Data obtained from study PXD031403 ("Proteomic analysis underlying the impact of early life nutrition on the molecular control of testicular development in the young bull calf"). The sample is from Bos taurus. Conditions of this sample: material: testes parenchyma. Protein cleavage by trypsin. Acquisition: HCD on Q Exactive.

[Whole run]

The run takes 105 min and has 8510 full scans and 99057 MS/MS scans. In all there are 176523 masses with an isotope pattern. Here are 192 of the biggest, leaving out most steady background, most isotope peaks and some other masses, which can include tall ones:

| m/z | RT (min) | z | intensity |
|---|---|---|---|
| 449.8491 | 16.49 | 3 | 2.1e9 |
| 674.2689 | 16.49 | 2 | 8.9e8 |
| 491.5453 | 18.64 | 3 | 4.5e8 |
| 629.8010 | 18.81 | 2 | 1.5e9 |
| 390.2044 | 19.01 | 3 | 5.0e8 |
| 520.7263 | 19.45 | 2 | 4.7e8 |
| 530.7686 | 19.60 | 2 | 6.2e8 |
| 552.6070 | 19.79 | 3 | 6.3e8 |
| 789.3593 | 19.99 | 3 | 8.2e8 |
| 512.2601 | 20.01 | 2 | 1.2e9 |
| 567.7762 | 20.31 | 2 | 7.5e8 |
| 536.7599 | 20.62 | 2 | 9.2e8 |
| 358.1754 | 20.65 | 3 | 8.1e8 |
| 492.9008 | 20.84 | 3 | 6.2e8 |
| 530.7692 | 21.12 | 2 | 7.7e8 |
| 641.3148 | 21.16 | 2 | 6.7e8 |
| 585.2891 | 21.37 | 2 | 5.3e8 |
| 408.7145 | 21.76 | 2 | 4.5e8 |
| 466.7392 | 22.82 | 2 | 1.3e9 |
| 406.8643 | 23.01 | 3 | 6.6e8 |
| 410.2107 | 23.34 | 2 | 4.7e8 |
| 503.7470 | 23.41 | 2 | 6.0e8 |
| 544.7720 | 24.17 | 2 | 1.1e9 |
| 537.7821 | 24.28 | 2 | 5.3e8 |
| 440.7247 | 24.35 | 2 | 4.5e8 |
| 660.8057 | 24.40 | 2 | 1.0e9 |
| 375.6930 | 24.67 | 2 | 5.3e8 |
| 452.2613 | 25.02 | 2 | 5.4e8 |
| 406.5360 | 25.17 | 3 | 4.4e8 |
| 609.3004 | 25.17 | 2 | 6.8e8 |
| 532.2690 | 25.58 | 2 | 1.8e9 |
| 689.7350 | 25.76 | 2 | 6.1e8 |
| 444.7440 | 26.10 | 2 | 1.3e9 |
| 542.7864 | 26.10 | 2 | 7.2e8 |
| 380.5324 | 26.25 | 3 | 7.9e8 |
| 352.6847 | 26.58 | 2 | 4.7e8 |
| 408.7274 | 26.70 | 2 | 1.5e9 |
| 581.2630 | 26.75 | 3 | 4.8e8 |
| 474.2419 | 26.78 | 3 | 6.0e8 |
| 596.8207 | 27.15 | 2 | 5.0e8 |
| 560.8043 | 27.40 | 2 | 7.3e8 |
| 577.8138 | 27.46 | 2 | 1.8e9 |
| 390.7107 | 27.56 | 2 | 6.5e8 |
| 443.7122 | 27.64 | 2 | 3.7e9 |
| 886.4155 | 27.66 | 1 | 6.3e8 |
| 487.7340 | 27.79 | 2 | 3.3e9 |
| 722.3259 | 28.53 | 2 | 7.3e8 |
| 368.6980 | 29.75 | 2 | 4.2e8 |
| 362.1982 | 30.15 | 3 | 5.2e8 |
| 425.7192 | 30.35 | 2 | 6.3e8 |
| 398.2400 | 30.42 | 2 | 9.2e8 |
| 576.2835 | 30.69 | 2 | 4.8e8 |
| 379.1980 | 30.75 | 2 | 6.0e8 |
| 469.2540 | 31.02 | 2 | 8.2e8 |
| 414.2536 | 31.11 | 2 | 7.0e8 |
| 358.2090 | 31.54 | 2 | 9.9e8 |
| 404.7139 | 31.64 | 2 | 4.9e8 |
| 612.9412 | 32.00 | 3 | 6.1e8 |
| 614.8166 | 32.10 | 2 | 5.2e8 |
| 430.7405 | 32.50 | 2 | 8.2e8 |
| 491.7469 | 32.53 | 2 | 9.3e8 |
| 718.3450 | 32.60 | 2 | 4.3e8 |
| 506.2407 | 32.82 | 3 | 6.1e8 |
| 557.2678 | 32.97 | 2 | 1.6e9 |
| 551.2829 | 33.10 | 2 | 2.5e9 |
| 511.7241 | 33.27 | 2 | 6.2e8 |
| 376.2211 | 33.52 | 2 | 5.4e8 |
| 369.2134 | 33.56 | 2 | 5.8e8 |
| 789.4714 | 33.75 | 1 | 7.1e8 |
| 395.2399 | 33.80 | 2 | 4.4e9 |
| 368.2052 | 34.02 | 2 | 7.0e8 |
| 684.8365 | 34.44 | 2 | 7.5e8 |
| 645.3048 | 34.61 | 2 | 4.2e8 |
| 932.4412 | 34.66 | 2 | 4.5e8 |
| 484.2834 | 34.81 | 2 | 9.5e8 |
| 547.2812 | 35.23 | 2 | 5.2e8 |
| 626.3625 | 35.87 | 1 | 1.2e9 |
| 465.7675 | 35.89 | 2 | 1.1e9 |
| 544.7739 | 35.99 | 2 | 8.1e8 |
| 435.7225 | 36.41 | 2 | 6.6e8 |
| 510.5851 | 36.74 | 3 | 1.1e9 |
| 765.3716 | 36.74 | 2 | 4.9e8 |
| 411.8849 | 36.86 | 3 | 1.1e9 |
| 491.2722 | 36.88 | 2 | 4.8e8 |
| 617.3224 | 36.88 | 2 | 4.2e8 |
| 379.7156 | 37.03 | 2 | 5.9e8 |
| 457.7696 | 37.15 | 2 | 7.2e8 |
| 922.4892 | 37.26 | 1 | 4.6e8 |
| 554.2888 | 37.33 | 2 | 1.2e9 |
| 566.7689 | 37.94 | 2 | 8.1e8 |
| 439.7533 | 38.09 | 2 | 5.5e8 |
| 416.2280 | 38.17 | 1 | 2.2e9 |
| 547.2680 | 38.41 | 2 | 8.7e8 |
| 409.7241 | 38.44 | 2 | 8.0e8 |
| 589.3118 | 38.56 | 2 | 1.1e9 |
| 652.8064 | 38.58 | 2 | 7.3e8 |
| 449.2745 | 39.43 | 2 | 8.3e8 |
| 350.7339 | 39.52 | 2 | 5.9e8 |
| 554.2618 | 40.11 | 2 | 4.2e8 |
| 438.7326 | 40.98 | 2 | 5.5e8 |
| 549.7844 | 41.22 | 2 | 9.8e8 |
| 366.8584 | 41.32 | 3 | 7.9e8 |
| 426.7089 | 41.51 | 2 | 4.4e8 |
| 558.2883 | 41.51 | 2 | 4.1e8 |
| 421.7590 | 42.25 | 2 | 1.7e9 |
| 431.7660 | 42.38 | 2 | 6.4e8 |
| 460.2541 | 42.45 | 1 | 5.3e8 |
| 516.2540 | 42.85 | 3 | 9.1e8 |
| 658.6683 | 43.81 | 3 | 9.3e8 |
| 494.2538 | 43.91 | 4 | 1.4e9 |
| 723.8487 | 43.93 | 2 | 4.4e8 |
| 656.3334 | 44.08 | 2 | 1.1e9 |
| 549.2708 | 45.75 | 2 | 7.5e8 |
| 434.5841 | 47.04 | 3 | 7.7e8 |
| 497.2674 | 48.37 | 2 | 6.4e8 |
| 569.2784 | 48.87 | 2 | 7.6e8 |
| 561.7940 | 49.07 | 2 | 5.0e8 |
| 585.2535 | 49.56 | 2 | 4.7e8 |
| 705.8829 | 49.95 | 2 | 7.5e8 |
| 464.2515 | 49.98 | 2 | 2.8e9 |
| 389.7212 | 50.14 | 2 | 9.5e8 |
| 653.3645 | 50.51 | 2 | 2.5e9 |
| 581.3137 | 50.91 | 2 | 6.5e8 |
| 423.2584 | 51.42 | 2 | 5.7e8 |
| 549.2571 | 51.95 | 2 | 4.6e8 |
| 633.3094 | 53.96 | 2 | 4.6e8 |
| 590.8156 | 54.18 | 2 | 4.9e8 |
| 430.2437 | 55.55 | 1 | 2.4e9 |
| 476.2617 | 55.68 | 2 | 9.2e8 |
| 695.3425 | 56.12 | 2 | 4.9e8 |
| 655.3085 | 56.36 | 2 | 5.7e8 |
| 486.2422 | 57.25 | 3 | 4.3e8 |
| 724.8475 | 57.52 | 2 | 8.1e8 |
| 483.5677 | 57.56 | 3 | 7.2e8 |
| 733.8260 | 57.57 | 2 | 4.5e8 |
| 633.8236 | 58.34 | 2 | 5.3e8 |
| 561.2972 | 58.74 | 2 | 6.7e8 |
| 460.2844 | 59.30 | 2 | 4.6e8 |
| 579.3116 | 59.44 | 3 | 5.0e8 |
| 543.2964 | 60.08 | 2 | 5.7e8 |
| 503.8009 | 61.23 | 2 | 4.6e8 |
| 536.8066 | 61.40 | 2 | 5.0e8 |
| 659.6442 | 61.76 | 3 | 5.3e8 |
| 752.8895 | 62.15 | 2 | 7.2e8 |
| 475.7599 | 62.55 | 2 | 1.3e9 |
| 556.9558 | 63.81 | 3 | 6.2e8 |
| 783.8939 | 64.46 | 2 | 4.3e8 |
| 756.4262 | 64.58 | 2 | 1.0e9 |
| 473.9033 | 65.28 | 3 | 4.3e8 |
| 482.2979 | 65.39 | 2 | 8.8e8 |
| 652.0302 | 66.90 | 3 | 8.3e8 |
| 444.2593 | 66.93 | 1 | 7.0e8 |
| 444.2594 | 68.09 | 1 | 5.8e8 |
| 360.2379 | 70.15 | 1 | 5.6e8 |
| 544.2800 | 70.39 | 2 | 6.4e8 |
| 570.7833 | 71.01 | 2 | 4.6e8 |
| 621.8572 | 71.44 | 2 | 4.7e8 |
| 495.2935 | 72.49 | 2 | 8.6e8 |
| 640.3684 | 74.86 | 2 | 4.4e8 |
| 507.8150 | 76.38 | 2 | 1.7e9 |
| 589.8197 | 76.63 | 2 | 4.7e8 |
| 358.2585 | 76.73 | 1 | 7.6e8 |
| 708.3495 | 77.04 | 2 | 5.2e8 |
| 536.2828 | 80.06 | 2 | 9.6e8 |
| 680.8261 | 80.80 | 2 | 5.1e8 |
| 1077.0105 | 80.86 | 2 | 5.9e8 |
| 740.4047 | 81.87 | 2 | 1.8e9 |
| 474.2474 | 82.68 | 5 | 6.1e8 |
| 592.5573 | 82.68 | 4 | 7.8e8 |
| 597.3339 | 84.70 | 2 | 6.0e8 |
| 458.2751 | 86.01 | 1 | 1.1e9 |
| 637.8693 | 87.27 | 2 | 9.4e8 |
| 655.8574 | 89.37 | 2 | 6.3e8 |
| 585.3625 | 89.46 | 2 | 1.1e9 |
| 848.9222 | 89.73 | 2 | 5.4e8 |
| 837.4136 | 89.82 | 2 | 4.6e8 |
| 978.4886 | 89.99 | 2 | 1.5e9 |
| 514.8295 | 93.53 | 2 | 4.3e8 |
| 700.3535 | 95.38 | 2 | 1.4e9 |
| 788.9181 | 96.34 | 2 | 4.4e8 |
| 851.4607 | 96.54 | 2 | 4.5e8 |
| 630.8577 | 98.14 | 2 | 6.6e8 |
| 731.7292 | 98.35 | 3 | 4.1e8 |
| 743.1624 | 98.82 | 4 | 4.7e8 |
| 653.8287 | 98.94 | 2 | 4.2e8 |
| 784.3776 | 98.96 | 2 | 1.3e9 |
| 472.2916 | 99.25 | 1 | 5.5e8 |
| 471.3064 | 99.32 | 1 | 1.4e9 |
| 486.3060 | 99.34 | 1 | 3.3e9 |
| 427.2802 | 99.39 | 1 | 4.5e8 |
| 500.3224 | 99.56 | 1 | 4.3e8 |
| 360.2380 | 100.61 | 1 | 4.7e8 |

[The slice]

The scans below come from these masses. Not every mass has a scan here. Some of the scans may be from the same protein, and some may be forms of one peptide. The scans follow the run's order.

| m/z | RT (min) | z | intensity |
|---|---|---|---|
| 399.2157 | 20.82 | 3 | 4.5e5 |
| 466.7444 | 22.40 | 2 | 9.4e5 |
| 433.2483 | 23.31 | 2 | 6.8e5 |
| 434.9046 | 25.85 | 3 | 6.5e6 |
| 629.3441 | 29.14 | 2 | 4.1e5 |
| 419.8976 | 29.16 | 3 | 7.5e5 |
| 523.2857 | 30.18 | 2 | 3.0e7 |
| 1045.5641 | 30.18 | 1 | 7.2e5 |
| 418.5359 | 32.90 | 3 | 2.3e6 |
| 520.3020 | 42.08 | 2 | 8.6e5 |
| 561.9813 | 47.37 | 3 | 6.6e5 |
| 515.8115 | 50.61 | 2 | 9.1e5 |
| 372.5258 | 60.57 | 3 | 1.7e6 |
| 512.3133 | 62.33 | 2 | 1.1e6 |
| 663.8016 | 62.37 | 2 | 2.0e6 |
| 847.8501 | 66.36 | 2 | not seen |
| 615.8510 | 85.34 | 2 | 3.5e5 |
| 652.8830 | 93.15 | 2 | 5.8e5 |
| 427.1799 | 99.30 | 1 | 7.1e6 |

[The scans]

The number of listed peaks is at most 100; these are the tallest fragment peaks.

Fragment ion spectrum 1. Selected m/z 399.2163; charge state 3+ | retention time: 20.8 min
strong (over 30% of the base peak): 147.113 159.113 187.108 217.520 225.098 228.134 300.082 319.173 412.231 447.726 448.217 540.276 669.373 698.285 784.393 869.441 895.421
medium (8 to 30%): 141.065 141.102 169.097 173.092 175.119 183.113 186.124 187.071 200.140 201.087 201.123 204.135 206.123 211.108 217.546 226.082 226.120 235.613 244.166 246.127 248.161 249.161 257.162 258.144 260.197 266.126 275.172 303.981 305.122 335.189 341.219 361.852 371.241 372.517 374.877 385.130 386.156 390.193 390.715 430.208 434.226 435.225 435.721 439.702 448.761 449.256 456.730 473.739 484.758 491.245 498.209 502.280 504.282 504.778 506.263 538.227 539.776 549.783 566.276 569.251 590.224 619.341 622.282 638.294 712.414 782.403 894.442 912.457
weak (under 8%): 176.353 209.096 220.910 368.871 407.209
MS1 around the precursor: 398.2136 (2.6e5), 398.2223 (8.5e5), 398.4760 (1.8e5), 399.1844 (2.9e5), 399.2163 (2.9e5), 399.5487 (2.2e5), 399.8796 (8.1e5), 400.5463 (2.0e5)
Fragment assignments:
- 204.135: y1
- 434.226: y3
- 491.245: y4
- 246.127: y4++
- 619.341: y5
- 782.403: y6
- 869.441: y7
- 435.225: y7++
- 484.758: y8++
- 228.134: b2
- 186.124: y1-H2O
- 187.108: y1-NH3
- 539.776: y9-H2O++
- 540.276: y9-NH3++
- 211.108: b2-NH3
- 200.140: a2
Hits:
* VQVSYKGETK[Carbamidomethyl] - toss-up, 55%
* VQVSYK[Carbamidomethyl]GETK - long shot, 20%
* VQVSYKGE[Carbamidomethyl]TK - long shot, 15%

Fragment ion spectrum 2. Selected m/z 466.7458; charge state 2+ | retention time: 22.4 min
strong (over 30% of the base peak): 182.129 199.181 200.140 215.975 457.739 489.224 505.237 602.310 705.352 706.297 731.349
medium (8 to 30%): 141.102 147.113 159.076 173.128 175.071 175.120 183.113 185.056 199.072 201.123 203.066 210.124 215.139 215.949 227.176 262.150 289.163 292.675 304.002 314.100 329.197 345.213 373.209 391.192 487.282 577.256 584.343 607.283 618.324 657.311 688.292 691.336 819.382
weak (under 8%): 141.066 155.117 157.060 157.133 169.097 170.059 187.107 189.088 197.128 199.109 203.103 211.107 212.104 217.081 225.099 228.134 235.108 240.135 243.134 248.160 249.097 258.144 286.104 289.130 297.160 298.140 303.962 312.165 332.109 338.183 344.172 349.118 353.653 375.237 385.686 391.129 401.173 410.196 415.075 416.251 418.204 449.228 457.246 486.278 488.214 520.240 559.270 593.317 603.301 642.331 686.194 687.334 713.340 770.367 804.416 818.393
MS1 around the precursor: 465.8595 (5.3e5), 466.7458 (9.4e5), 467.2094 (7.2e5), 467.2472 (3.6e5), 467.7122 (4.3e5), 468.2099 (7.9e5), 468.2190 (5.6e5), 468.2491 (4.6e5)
Fragment assignments:
- 175.120: y1
- 289.163: y2
- 418.204: y3
- 505.237: y4
- 618.324: y5
- 705.352: y6
- 804.416: y7
- 228.134: b2
- 401.173: y3-NH3
- 488.214: y4-NH3
- 687.334: y6-H2O
- 344.172: y6-H2O++
- 210.124: b2-H2O
- 211.107: b2-NH3
- 297.160: b3-H2O
- 298.140: b3-NH3
- 200.140: a2
- 457.739: precursor-H2O++
Hits:
* QVSLSENR - near certain, 99%
Probable co-eluting peptide: LLEGEESR/2 at m/z 466.74, with b2 227.176, y2 262.150, y3 391.192, y4 520.240, y5 577.256, y6 706.297, y7 819.382

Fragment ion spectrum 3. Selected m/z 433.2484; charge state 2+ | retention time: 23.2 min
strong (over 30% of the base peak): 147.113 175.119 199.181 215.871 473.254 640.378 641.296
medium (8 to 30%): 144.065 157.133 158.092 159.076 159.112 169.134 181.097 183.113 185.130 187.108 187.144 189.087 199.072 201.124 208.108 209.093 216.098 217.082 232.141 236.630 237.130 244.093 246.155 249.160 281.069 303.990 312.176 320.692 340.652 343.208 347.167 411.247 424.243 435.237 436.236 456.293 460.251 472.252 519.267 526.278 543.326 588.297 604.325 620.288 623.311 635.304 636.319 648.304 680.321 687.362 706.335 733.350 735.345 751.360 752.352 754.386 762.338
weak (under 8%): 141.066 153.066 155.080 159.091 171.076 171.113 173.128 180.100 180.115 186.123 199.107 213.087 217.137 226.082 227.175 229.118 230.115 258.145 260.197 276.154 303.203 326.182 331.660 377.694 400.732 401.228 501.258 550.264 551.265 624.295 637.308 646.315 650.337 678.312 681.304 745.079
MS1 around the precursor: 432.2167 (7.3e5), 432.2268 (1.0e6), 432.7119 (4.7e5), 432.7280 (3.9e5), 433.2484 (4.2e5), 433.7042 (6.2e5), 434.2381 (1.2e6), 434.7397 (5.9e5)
Fragment assignments:
- 175.119: y1
- 246.155: y2
- 343.208: y3
- 543.326: y5
- 640.378: y6
- 320.692: y6++
- 158.092: y1-NH3
- 326.182: y3-NH3
- 312.176: y6-NH3++
- 208.108: b2-H2O
- 209.093: b2-NH3
- 424.243: precursor-H2O++
Hits:
* QPPTVPAR - likely, 70%

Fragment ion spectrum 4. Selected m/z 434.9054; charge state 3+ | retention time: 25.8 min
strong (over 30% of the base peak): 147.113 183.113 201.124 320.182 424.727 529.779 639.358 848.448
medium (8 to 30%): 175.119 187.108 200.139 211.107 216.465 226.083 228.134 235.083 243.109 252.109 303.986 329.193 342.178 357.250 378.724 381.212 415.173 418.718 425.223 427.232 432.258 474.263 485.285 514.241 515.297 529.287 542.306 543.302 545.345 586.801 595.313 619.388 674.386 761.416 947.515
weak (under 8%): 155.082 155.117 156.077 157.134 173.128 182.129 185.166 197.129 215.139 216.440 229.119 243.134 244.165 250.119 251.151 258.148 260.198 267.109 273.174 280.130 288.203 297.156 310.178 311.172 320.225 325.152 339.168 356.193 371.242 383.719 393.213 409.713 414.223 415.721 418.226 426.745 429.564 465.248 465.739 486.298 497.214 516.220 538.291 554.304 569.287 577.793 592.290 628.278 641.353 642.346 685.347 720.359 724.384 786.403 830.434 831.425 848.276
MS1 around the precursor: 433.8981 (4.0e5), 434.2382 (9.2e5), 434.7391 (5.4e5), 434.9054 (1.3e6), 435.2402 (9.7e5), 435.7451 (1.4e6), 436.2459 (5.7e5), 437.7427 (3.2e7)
Fragment assignments:
- 147.113: y1
- 432.258: y3
- 545.345: y4
- 273.174: y4++
- 674.386: y5
- 761.416: y6
- 381.212: y6++
- 848.448: y7
- 424.727: y7++
- 947.515: y8
- 474.263: y8++
- 538.291: y9++
- 595.313: y10++
- 228.134: b2
- 356.193: b3
- 258.148: y2-H2O
- 830.434: y7-H2O
- 831.425: y7-NH3
- 415.721: y7-H2O++
- 529.287: y9-H2O++
- 529.779: y9-NH3++
- 586.801: y10-NH3++
- 211.107: b2-NH3
- 339.168: b3-NH3
- 200.139: a2
- 342.178: internal NQV
Hits:
* LNQVSSEIREK - near certain, 99%

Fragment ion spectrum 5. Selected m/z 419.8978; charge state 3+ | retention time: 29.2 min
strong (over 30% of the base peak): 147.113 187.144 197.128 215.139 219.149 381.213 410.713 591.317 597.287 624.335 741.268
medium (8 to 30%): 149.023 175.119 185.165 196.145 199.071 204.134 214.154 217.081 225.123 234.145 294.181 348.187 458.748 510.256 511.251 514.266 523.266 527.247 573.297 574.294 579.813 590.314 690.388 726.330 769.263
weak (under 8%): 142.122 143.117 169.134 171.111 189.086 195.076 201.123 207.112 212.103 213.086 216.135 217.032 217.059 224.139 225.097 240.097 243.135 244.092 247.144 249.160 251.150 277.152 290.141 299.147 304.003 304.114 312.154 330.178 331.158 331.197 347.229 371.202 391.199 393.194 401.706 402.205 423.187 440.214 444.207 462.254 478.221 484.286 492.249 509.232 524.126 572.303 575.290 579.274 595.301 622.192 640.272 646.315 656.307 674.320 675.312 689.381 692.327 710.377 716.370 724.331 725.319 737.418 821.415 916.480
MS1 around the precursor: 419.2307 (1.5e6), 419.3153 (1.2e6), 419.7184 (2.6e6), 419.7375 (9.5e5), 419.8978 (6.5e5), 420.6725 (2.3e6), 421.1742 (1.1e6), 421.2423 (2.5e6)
Fragment assignments:
- 147.113: y1
- 234.145: y2
- 348.187: y3
- 716.370: y6
- 916.480: y8
- 458.748: y8++
- 523.266: y9++
- 579.813: y10++
- 216.135: y2-H2O
- 330.178: y3-H2O
- 331.158: y3-NH3
- 514.266: y9-H2O++
- 185.165: a2
Hits:
* VLESLDRPNSK - very likely, 90%
Probable co-eluting peptide: FVQDLSK/2 at m/z 418.73, with b2 247.144, y3 347.229, y4 462.254, y5 590.314, y6 689.381

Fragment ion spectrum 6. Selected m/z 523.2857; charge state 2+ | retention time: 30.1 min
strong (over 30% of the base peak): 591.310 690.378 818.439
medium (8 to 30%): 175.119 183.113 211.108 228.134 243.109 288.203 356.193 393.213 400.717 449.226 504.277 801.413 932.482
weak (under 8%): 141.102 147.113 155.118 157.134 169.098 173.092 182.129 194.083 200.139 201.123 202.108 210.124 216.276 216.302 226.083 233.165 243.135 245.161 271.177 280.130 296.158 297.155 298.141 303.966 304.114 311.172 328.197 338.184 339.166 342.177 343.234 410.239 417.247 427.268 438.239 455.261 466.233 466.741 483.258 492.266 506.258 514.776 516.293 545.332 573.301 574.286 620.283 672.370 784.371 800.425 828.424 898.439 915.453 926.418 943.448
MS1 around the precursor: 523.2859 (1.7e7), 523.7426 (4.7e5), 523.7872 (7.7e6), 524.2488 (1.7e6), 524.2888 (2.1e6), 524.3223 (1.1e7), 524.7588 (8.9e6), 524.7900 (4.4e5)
Relative to scan 4, this peptide measures about 257.14 Da lighter. The peaks in common include that scan's b2 and b3. Moved by the same mass: scan 4's y3 to 175.119 (y1 here), y4 to 288.203 (y2 here), y5 to 417.247 (y3 here), y6 to 504.277 (y4 here), y7 to 591.310 (y5 here).
Fragment assignments:
- 175.119: y1
- 288.203: y2
- 417.247: y3
- 504.277: y4
- 591.310: y5
- 296.158: y5++
- 690.378: y6
- 818.439: y7
- 932.482: y8
- 466.741: y8++
- 228.134: b2
- 356.193: b3
- 455.261: b4
- 271.177: y2-NH3
- 573.301: y5-H2O
- 574.286: y5-NH3
- 672.370: y6-H2O
- 800.425: y7-H2O
- 801.413: y7-NH3
- 400.717: y7-H2O++
- 915.453: y8-NH3
- 210.124: b2-H2O
- 211.108: b2-NH3
- 338.184: b3-H2O
- 339.166: b3-NH3
- 438.239: b4-NH3
- 200.139: a2
- 328.197: a3
- 427.268: a4
- 514.776: precursor-NH3++
- 243.109: internal NQ
- 243.135: internal EI
- 304.114: internal SSE
- 342.177: internal NQV
Hits:
* LNQVSSEIR - near certain, 99%

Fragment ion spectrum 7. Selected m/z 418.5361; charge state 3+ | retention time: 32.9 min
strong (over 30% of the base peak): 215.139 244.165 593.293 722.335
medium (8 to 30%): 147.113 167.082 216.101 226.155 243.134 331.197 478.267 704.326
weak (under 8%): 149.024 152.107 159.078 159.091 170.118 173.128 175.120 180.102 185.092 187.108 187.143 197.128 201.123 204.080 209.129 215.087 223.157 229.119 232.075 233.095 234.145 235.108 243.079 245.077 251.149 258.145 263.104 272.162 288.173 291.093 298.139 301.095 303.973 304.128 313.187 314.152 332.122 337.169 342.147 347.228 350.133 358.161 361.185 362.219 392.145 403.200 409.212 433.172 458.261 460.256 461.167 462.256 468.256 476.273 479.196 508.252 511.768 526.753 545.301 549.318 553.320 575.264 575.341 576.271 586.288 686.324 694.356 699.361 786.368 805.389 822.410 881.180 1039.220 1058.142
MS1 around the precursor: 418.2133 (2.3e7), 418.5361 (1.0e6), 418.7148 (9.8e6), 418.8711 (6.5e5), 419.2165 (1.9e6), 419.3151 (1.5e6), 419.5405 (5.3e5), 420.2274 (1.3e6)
Fragment assignments: none
Hits: unknown

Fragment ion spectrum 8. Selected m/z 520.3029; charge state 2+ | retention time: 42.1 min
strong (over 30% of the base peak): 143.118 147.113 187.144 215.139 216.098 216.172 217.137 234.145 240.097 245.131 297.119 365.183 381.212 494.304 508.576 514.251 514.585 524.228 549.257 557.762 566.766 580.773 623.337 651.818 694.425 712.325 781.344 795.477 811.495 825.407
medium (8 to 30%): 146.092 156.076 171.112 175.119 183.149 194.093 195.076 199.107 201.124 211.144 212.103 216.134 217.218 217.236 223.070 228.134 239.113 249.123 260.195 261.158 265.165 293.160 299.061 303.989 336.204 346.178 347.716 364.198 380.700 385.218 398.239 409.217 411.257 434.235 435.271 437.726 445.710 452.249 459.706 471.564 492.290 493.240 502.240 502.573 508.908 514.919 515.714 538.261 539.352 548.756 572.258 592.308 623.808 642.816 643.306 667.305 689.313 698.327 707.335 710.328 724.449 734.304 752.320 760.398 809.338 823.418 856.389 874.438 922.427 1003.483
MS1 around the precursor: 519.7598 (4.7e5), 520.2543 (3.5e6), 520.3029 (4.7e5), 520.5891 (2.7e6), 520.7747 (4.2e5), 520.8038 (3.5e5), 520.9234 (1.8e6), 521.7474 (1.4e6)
Fragment assignments:
- 156.076: y1
- 385.218: y3
- 694.425: y6
- 347.716: y6++
- 795.477: y7
- 398.239: y7++
- 245.131: b2
- 346.178: b3
- 217.137: a2
Hits:
* MITPLVTKH - very likely, 90%
Probable co-eluting peptide: QQGLEENHELFSK/3 at m/z 520.25, with y1 147.113, y2 234.145, y3 381.212, y5 623.337, y6 760.398, y7 874.438, y8 1003.483

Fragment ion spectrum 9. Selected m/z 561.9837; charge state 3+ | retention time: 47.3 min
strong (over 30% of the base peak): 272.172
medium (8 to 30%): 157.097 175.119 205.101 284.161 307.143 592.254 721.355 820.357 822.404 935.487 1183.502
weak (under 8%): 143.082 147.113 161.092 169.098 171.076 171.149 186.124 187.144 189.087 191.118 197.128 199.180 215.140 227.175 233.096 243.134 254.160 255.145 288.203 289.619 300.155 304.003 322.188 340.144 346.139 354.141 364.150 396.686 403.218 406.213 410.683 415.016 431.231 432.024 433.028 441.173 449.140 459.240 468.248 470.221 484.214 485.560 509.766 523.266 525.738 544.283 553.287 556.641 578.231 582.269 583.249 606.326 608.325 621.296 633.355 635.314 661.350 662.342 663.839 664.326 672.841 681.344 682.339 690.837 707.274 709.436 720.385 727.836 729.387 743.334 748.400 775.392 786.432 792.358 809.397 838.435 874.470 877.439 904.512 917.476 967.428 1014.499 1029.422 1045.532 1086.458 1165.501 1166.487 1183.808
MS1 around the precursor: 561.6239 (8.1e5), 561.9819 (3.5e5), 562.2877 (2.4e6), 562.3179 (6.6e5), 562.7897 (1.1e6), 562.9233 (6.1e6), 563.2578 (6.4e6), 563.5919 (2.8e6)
Fragment assignments:
- 175.119: y1
- 288.203: y2
- 633.355: y5
- 1045.532: y9
- 523.266: y9++
- 608.325: y11++
- 672.841: y12++
- 729.387: y13++
- 227.175: b2
- 663.839: y12-H2O++
- 664.326: y12-NH3++
- 720.385: y13-H2O++
- 199.180: a2
Hits:
* LLLEGISSTHAHHLR - very likely, 90%

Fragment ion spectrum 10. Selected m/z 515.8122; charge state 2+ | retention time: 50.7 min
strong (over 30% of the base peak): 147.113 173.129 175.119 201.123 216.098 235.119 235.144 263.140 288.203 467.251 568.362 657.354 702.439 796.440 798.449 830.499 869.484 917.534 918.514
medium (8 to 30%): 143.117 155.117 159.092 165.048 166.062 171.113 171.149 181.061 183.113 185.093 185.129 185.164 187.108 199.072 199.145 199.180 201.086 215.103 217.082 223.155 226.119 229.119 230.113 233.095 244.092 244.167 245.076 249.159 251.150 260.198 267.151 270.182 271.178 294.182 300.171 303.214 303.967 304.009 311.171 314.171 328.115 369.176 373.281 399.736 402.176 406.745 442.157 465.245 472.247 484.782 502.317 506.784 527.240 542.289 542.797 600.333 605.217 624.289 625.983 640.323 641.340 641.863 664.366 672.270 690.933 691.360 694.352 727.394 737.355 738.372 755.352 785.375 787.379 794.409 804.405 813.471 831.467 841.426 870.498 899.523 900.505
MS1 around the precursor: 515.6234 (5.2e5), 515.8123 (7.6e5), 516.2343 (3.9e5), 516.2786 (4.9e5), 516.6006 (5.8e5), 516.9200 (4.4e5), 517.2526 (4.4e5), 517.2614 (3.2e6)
Fragment assignments:
- 147.113: y1
- 260.198: y2
- 373.281: y3
- 702.439: y6
- 830.499: y7
- 917.534: y8
- 201.123: b2
- 813.471: y7-NH3
- 406.745: y7-H2O++
- 899.523: y8-H2O
- 900.505: y8-NH3
- 183.113: b2-H2O
- 311.171: b3-H2O
- 640.323: b6-H2O
- 173.129: a2
Hits:
* ISQTVEILK - near certain, 99%

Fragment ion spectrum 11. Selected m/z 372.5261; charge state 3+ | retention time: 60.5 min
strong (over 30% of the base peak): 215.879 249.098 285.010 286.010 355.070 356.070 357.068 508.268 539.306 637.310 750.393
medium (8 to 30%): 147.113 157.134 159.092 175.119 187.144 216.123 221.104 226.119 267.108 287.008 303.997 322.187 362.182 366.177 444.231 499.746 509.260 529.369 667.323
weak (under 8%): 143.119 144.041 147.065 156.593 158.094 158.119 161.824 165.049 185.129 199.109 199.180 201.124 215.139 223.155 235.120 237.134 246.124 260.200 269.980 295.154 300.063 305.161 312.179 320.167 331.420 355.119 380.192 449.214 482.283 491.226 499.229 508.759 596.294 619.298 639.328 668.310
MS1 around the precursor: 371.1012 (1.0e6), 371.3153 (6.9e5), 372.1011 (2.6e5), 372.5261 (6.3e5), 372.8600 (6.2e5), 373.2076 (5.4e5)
Fragment assignments:
- 175.119: y1
- 322.187: y2
- 508.268: y3
- 637.310: y4
- 750.393: y5
- 444.231: y6++
- 366.177: b3
- 158.094: y1-NH3
- 305.161: y2-NH3
- 246.124: y3-NH3++
- 619.298: y4-H2O
- 499.746: y7-H2O++
- 201.124: a2
- 362.182: internal EHI-H2O
- 380.192: internal EHI
- 159.092: immonium W
Hits:
* VEHIEWFR - near certain, 99%

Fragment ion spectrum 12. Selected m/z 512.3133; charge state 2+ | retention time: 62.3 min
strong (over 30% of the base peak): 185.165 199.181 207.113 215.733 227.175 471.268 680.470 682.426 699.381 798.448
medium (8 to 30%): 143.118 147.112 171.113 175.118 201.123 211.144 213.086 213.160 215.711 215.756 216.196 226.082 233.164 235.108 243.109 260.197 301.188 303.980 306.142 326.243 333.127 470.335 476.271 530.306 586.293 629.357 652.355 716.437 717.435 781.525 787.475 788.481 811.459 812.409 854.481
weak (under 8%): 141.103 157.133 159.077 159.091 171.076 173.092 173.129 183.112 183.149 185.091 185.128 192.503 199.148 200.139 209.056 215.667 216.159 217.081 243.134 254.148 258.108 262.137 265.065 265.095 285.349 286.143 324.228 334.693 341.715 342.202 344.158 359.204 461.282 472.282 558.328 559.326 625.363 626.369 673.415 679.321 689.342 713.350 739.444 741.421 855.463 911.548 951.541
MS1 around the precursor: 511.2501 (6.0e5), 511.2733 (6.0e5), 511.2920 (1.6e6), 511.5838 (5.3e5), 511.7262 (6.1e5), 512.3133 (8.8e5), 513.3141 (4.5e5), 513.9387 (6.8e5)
Fragment assignments:
- 175.118: y1
- 359.204: y3
- 472.282: y4
- 682.426: y6
- 341.715: y6++
- 811.459: y7
- 213.160: b2
- 342.202: b3
- 185.165: a2
Hits:
* LVEPLLSPR - likely, 65%
* NQTPLPLIK - long shot, 10%

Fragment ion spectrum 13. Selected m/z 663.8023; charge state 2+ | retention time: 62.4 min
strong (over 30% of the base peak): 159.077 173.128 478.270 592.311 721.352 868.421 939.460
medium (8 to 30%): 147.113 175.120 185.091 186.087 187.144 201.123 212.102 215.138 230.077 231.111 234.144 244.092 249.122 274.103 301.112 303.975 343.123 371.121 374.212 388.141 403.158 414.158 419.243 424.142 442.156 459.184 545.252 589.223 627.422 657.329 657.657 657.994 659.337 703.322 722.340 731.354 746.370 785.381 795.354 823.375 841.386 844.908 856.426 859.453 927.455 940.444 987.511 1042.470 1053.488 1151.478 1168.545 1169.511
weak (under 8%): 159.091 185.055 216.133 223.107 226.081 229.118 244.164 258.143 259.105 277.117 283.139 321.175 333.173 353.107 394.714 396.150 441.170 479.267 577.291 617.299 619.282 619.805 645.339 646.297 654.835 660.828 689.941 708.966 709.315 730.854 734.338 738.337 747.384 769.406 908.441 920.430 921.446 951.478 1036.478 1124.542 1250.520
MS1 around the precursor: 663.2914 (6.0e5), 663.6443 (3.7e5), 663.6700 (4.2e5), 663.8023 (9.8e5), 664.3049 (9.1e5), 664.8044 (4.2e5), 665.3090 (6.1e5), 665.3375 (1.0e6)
Fragment assignments:
- 147.113: y1
- 234.144: y2
- 478.270: y4
- 592.311: y5
- 721.352: y6
- 868.421: y7
- 939.460: y8
- 159.077: b2
- 274.103: b3
- 459.184: b5
- 216.133: y2-H2O
- 921.446: y8-H2O
- 1036.478: y9-NH3
- 371.121: b4-NH3
- 441.170: b5-H2O
- 442.156: b5-NH3
- 589.223: b6-NH3
Hits:
* SADNAFENPFSK - near certain, 99%

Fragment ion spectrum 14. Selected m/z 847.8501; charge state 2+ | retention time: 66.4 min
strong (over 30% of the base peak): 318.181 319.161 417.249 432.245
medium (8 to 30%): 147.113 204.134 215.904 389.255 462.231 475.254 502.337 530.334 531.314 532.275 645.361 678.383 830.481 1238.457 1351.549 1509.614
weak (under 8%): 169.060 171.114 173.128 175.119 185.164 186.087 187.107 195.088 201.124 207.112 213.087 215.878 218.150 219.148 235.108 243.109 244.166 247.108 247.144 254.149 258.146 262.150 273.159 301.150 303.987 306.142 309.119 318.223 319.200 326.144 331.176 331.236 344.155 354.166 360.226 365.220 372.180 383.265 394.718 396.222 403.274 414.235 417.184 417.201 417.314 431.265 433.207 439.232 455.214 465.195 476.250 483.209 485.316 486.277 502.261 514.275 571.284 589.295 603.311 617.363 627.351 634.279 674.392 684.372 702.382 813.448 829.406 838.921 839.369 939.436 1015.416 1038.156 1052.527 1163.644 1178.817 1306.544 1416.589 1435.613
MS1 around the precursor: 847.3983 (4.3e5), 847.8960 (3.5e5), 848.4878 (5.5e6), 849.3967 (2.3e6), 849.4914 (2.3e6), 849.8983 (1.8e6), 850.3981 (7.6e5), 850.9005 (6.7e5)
Fragment assignments: none
Hits: unknown

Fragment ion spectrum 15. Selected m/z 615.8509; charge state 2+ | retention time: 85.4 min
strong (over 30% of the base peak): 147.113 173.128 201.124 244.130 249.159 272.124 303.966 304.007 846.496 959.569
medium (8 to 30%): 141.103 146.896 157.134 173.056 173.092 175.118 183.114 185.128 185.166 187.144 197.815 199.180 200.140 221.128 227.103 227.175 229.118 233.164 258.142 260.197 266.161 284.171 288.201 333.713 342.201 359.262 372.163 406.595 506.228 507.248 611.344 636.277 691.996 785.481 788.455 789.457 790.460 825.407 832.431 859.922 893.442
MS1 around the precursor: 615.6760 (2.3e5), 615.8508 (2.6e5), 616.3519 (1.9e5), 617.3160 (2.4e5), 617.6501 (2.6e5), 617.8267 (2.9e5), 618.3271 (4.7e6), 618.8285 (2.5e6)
Fragment assignments:
- 147.113: y1
- 260.197: y2
- 359.262: y3
- 846.496: y8
- 959.569: y9
- 173.056: b2
- 272.124: b3
- 244.130: a3
- 258.142: internal LGS
- 342.201: internal LEV
Hits:
* DGVLGSTLEVLK - near certain, 99%

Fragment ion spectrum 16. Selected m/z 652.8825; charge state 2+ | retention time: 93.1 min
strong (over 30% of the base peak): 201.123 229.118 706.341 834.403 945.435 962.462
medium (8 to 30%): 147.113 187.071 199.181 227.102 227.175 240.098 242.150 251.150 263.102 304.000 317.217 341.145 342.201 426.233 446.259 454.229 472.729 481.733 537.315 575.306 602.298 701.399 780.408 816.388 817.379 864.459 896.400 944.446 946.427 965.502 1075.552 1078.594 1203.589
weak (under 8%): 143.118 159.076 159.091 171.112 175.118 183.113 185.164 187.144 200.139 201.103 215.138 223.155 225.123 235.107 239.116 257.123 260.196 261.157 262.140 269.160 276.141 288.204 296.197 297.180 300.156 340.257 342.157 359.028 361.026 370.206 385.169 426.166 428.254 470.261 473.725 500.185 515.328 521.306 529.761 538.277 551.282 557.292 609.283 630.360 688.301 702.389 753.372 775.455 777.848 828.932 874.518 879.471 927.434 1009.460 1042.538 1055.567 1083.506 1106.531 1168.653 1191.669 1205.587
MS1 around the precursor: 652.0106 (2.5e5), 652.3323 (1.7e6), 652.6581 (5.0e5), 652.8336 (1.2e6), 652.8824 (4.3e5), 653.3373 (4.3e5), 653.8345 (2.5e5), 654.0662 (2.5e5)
Fragment assignments:
- 175.118: y1
- 288.204: y2
- 515.328: y4
- 630.360: y5
- 701.399: y6
- 864.459: y7
- 965.502: y8
- 1078.594: y9
- 1191.669: y10
- 227.175: b2
- 340.257: b3
- 342.201: y6-H2O++
- 199.181: a2
Hits:
* LLLTYADNILR - very likely, 90%
Probable co-eluting peptide: DLLQQMEEGLK/2 at m/z 652.33, with y1 147.113, b2 229.118, y2 260.196, y3 317.217, y4 446.259, b4 470.261, y5 575.306, y6 706.341, y7 834.403, y8 962.462

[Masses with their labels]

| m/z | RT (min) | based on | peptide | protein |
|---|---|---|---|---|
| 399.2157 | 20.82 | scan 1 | VQVSYKGETK[Carbamidomethyl] (site uncertain) | HSPA1A (or a close relative) |
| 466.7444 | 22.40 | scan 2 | QVSLSENR | NGLY1 |
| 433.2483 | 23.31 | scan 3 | QPPTVPAR (uncertain) | DAB2, if the peptide is right |
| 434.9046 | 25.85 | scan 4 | LNQVSSEIREK | HSD17B12 |
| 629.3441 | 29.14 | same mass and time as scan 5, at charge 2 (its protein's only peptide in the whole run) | VLESLDRPNSK | BRI3BP (rests on one peptide) |
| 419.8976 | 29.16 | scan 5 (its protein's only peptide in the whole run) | VLESLDRPNSK | BRI3BP (rests on one peptide) |
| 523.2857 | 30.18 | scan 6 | LNQVSSEIR | HSD17B12 |
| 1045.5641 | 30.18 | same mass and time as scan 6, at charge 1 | LNQVSSEIR | HSD17B12 |
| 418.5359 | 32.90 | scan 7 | unknown | - |
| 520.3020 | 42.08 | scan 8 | MITPLVTKH | GAMT |
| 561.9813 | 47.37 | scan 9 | LLLEGISSTHAHHLR | SH3GLB1 |
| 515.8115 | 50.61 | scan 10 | ISQTVEILK | SEPTIN5 |
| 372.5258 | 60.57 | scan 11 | VEHIEWFR | MRPS31 |
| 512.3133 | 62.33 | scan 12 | LVEPLLSPR (uncertain) | SEPTIN5, if the peptide is right |
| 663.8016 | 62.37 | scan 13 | SADNAFENPFSK | DAB2 |
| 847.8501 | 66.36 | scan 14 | unknown | - |
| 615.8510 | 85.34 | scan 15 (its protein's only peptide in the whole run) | DGVLGSTLEVLK | MAGEB1 (rests on one peptide) |
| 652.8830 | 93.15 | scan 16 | LLLTYADNILR | NGLY1 |
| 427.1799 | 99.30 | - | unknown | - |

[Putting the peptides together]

- Scans 2 and 16: 2 peptides of Peptide-N(4)-(N-acetyl-beta-glucosaminyl)asparagine amidase (NGLY1, E1BKB2). These scans cover residues 37-47 and 425-432 of its 657 residues.
- Scans 4 and 6: 2 peptides of Very-long-chain 3-oxoacyl-CoA reductase (HSD17B12, F6RBM0). These scans cover residues 145-155 of its 370 residues.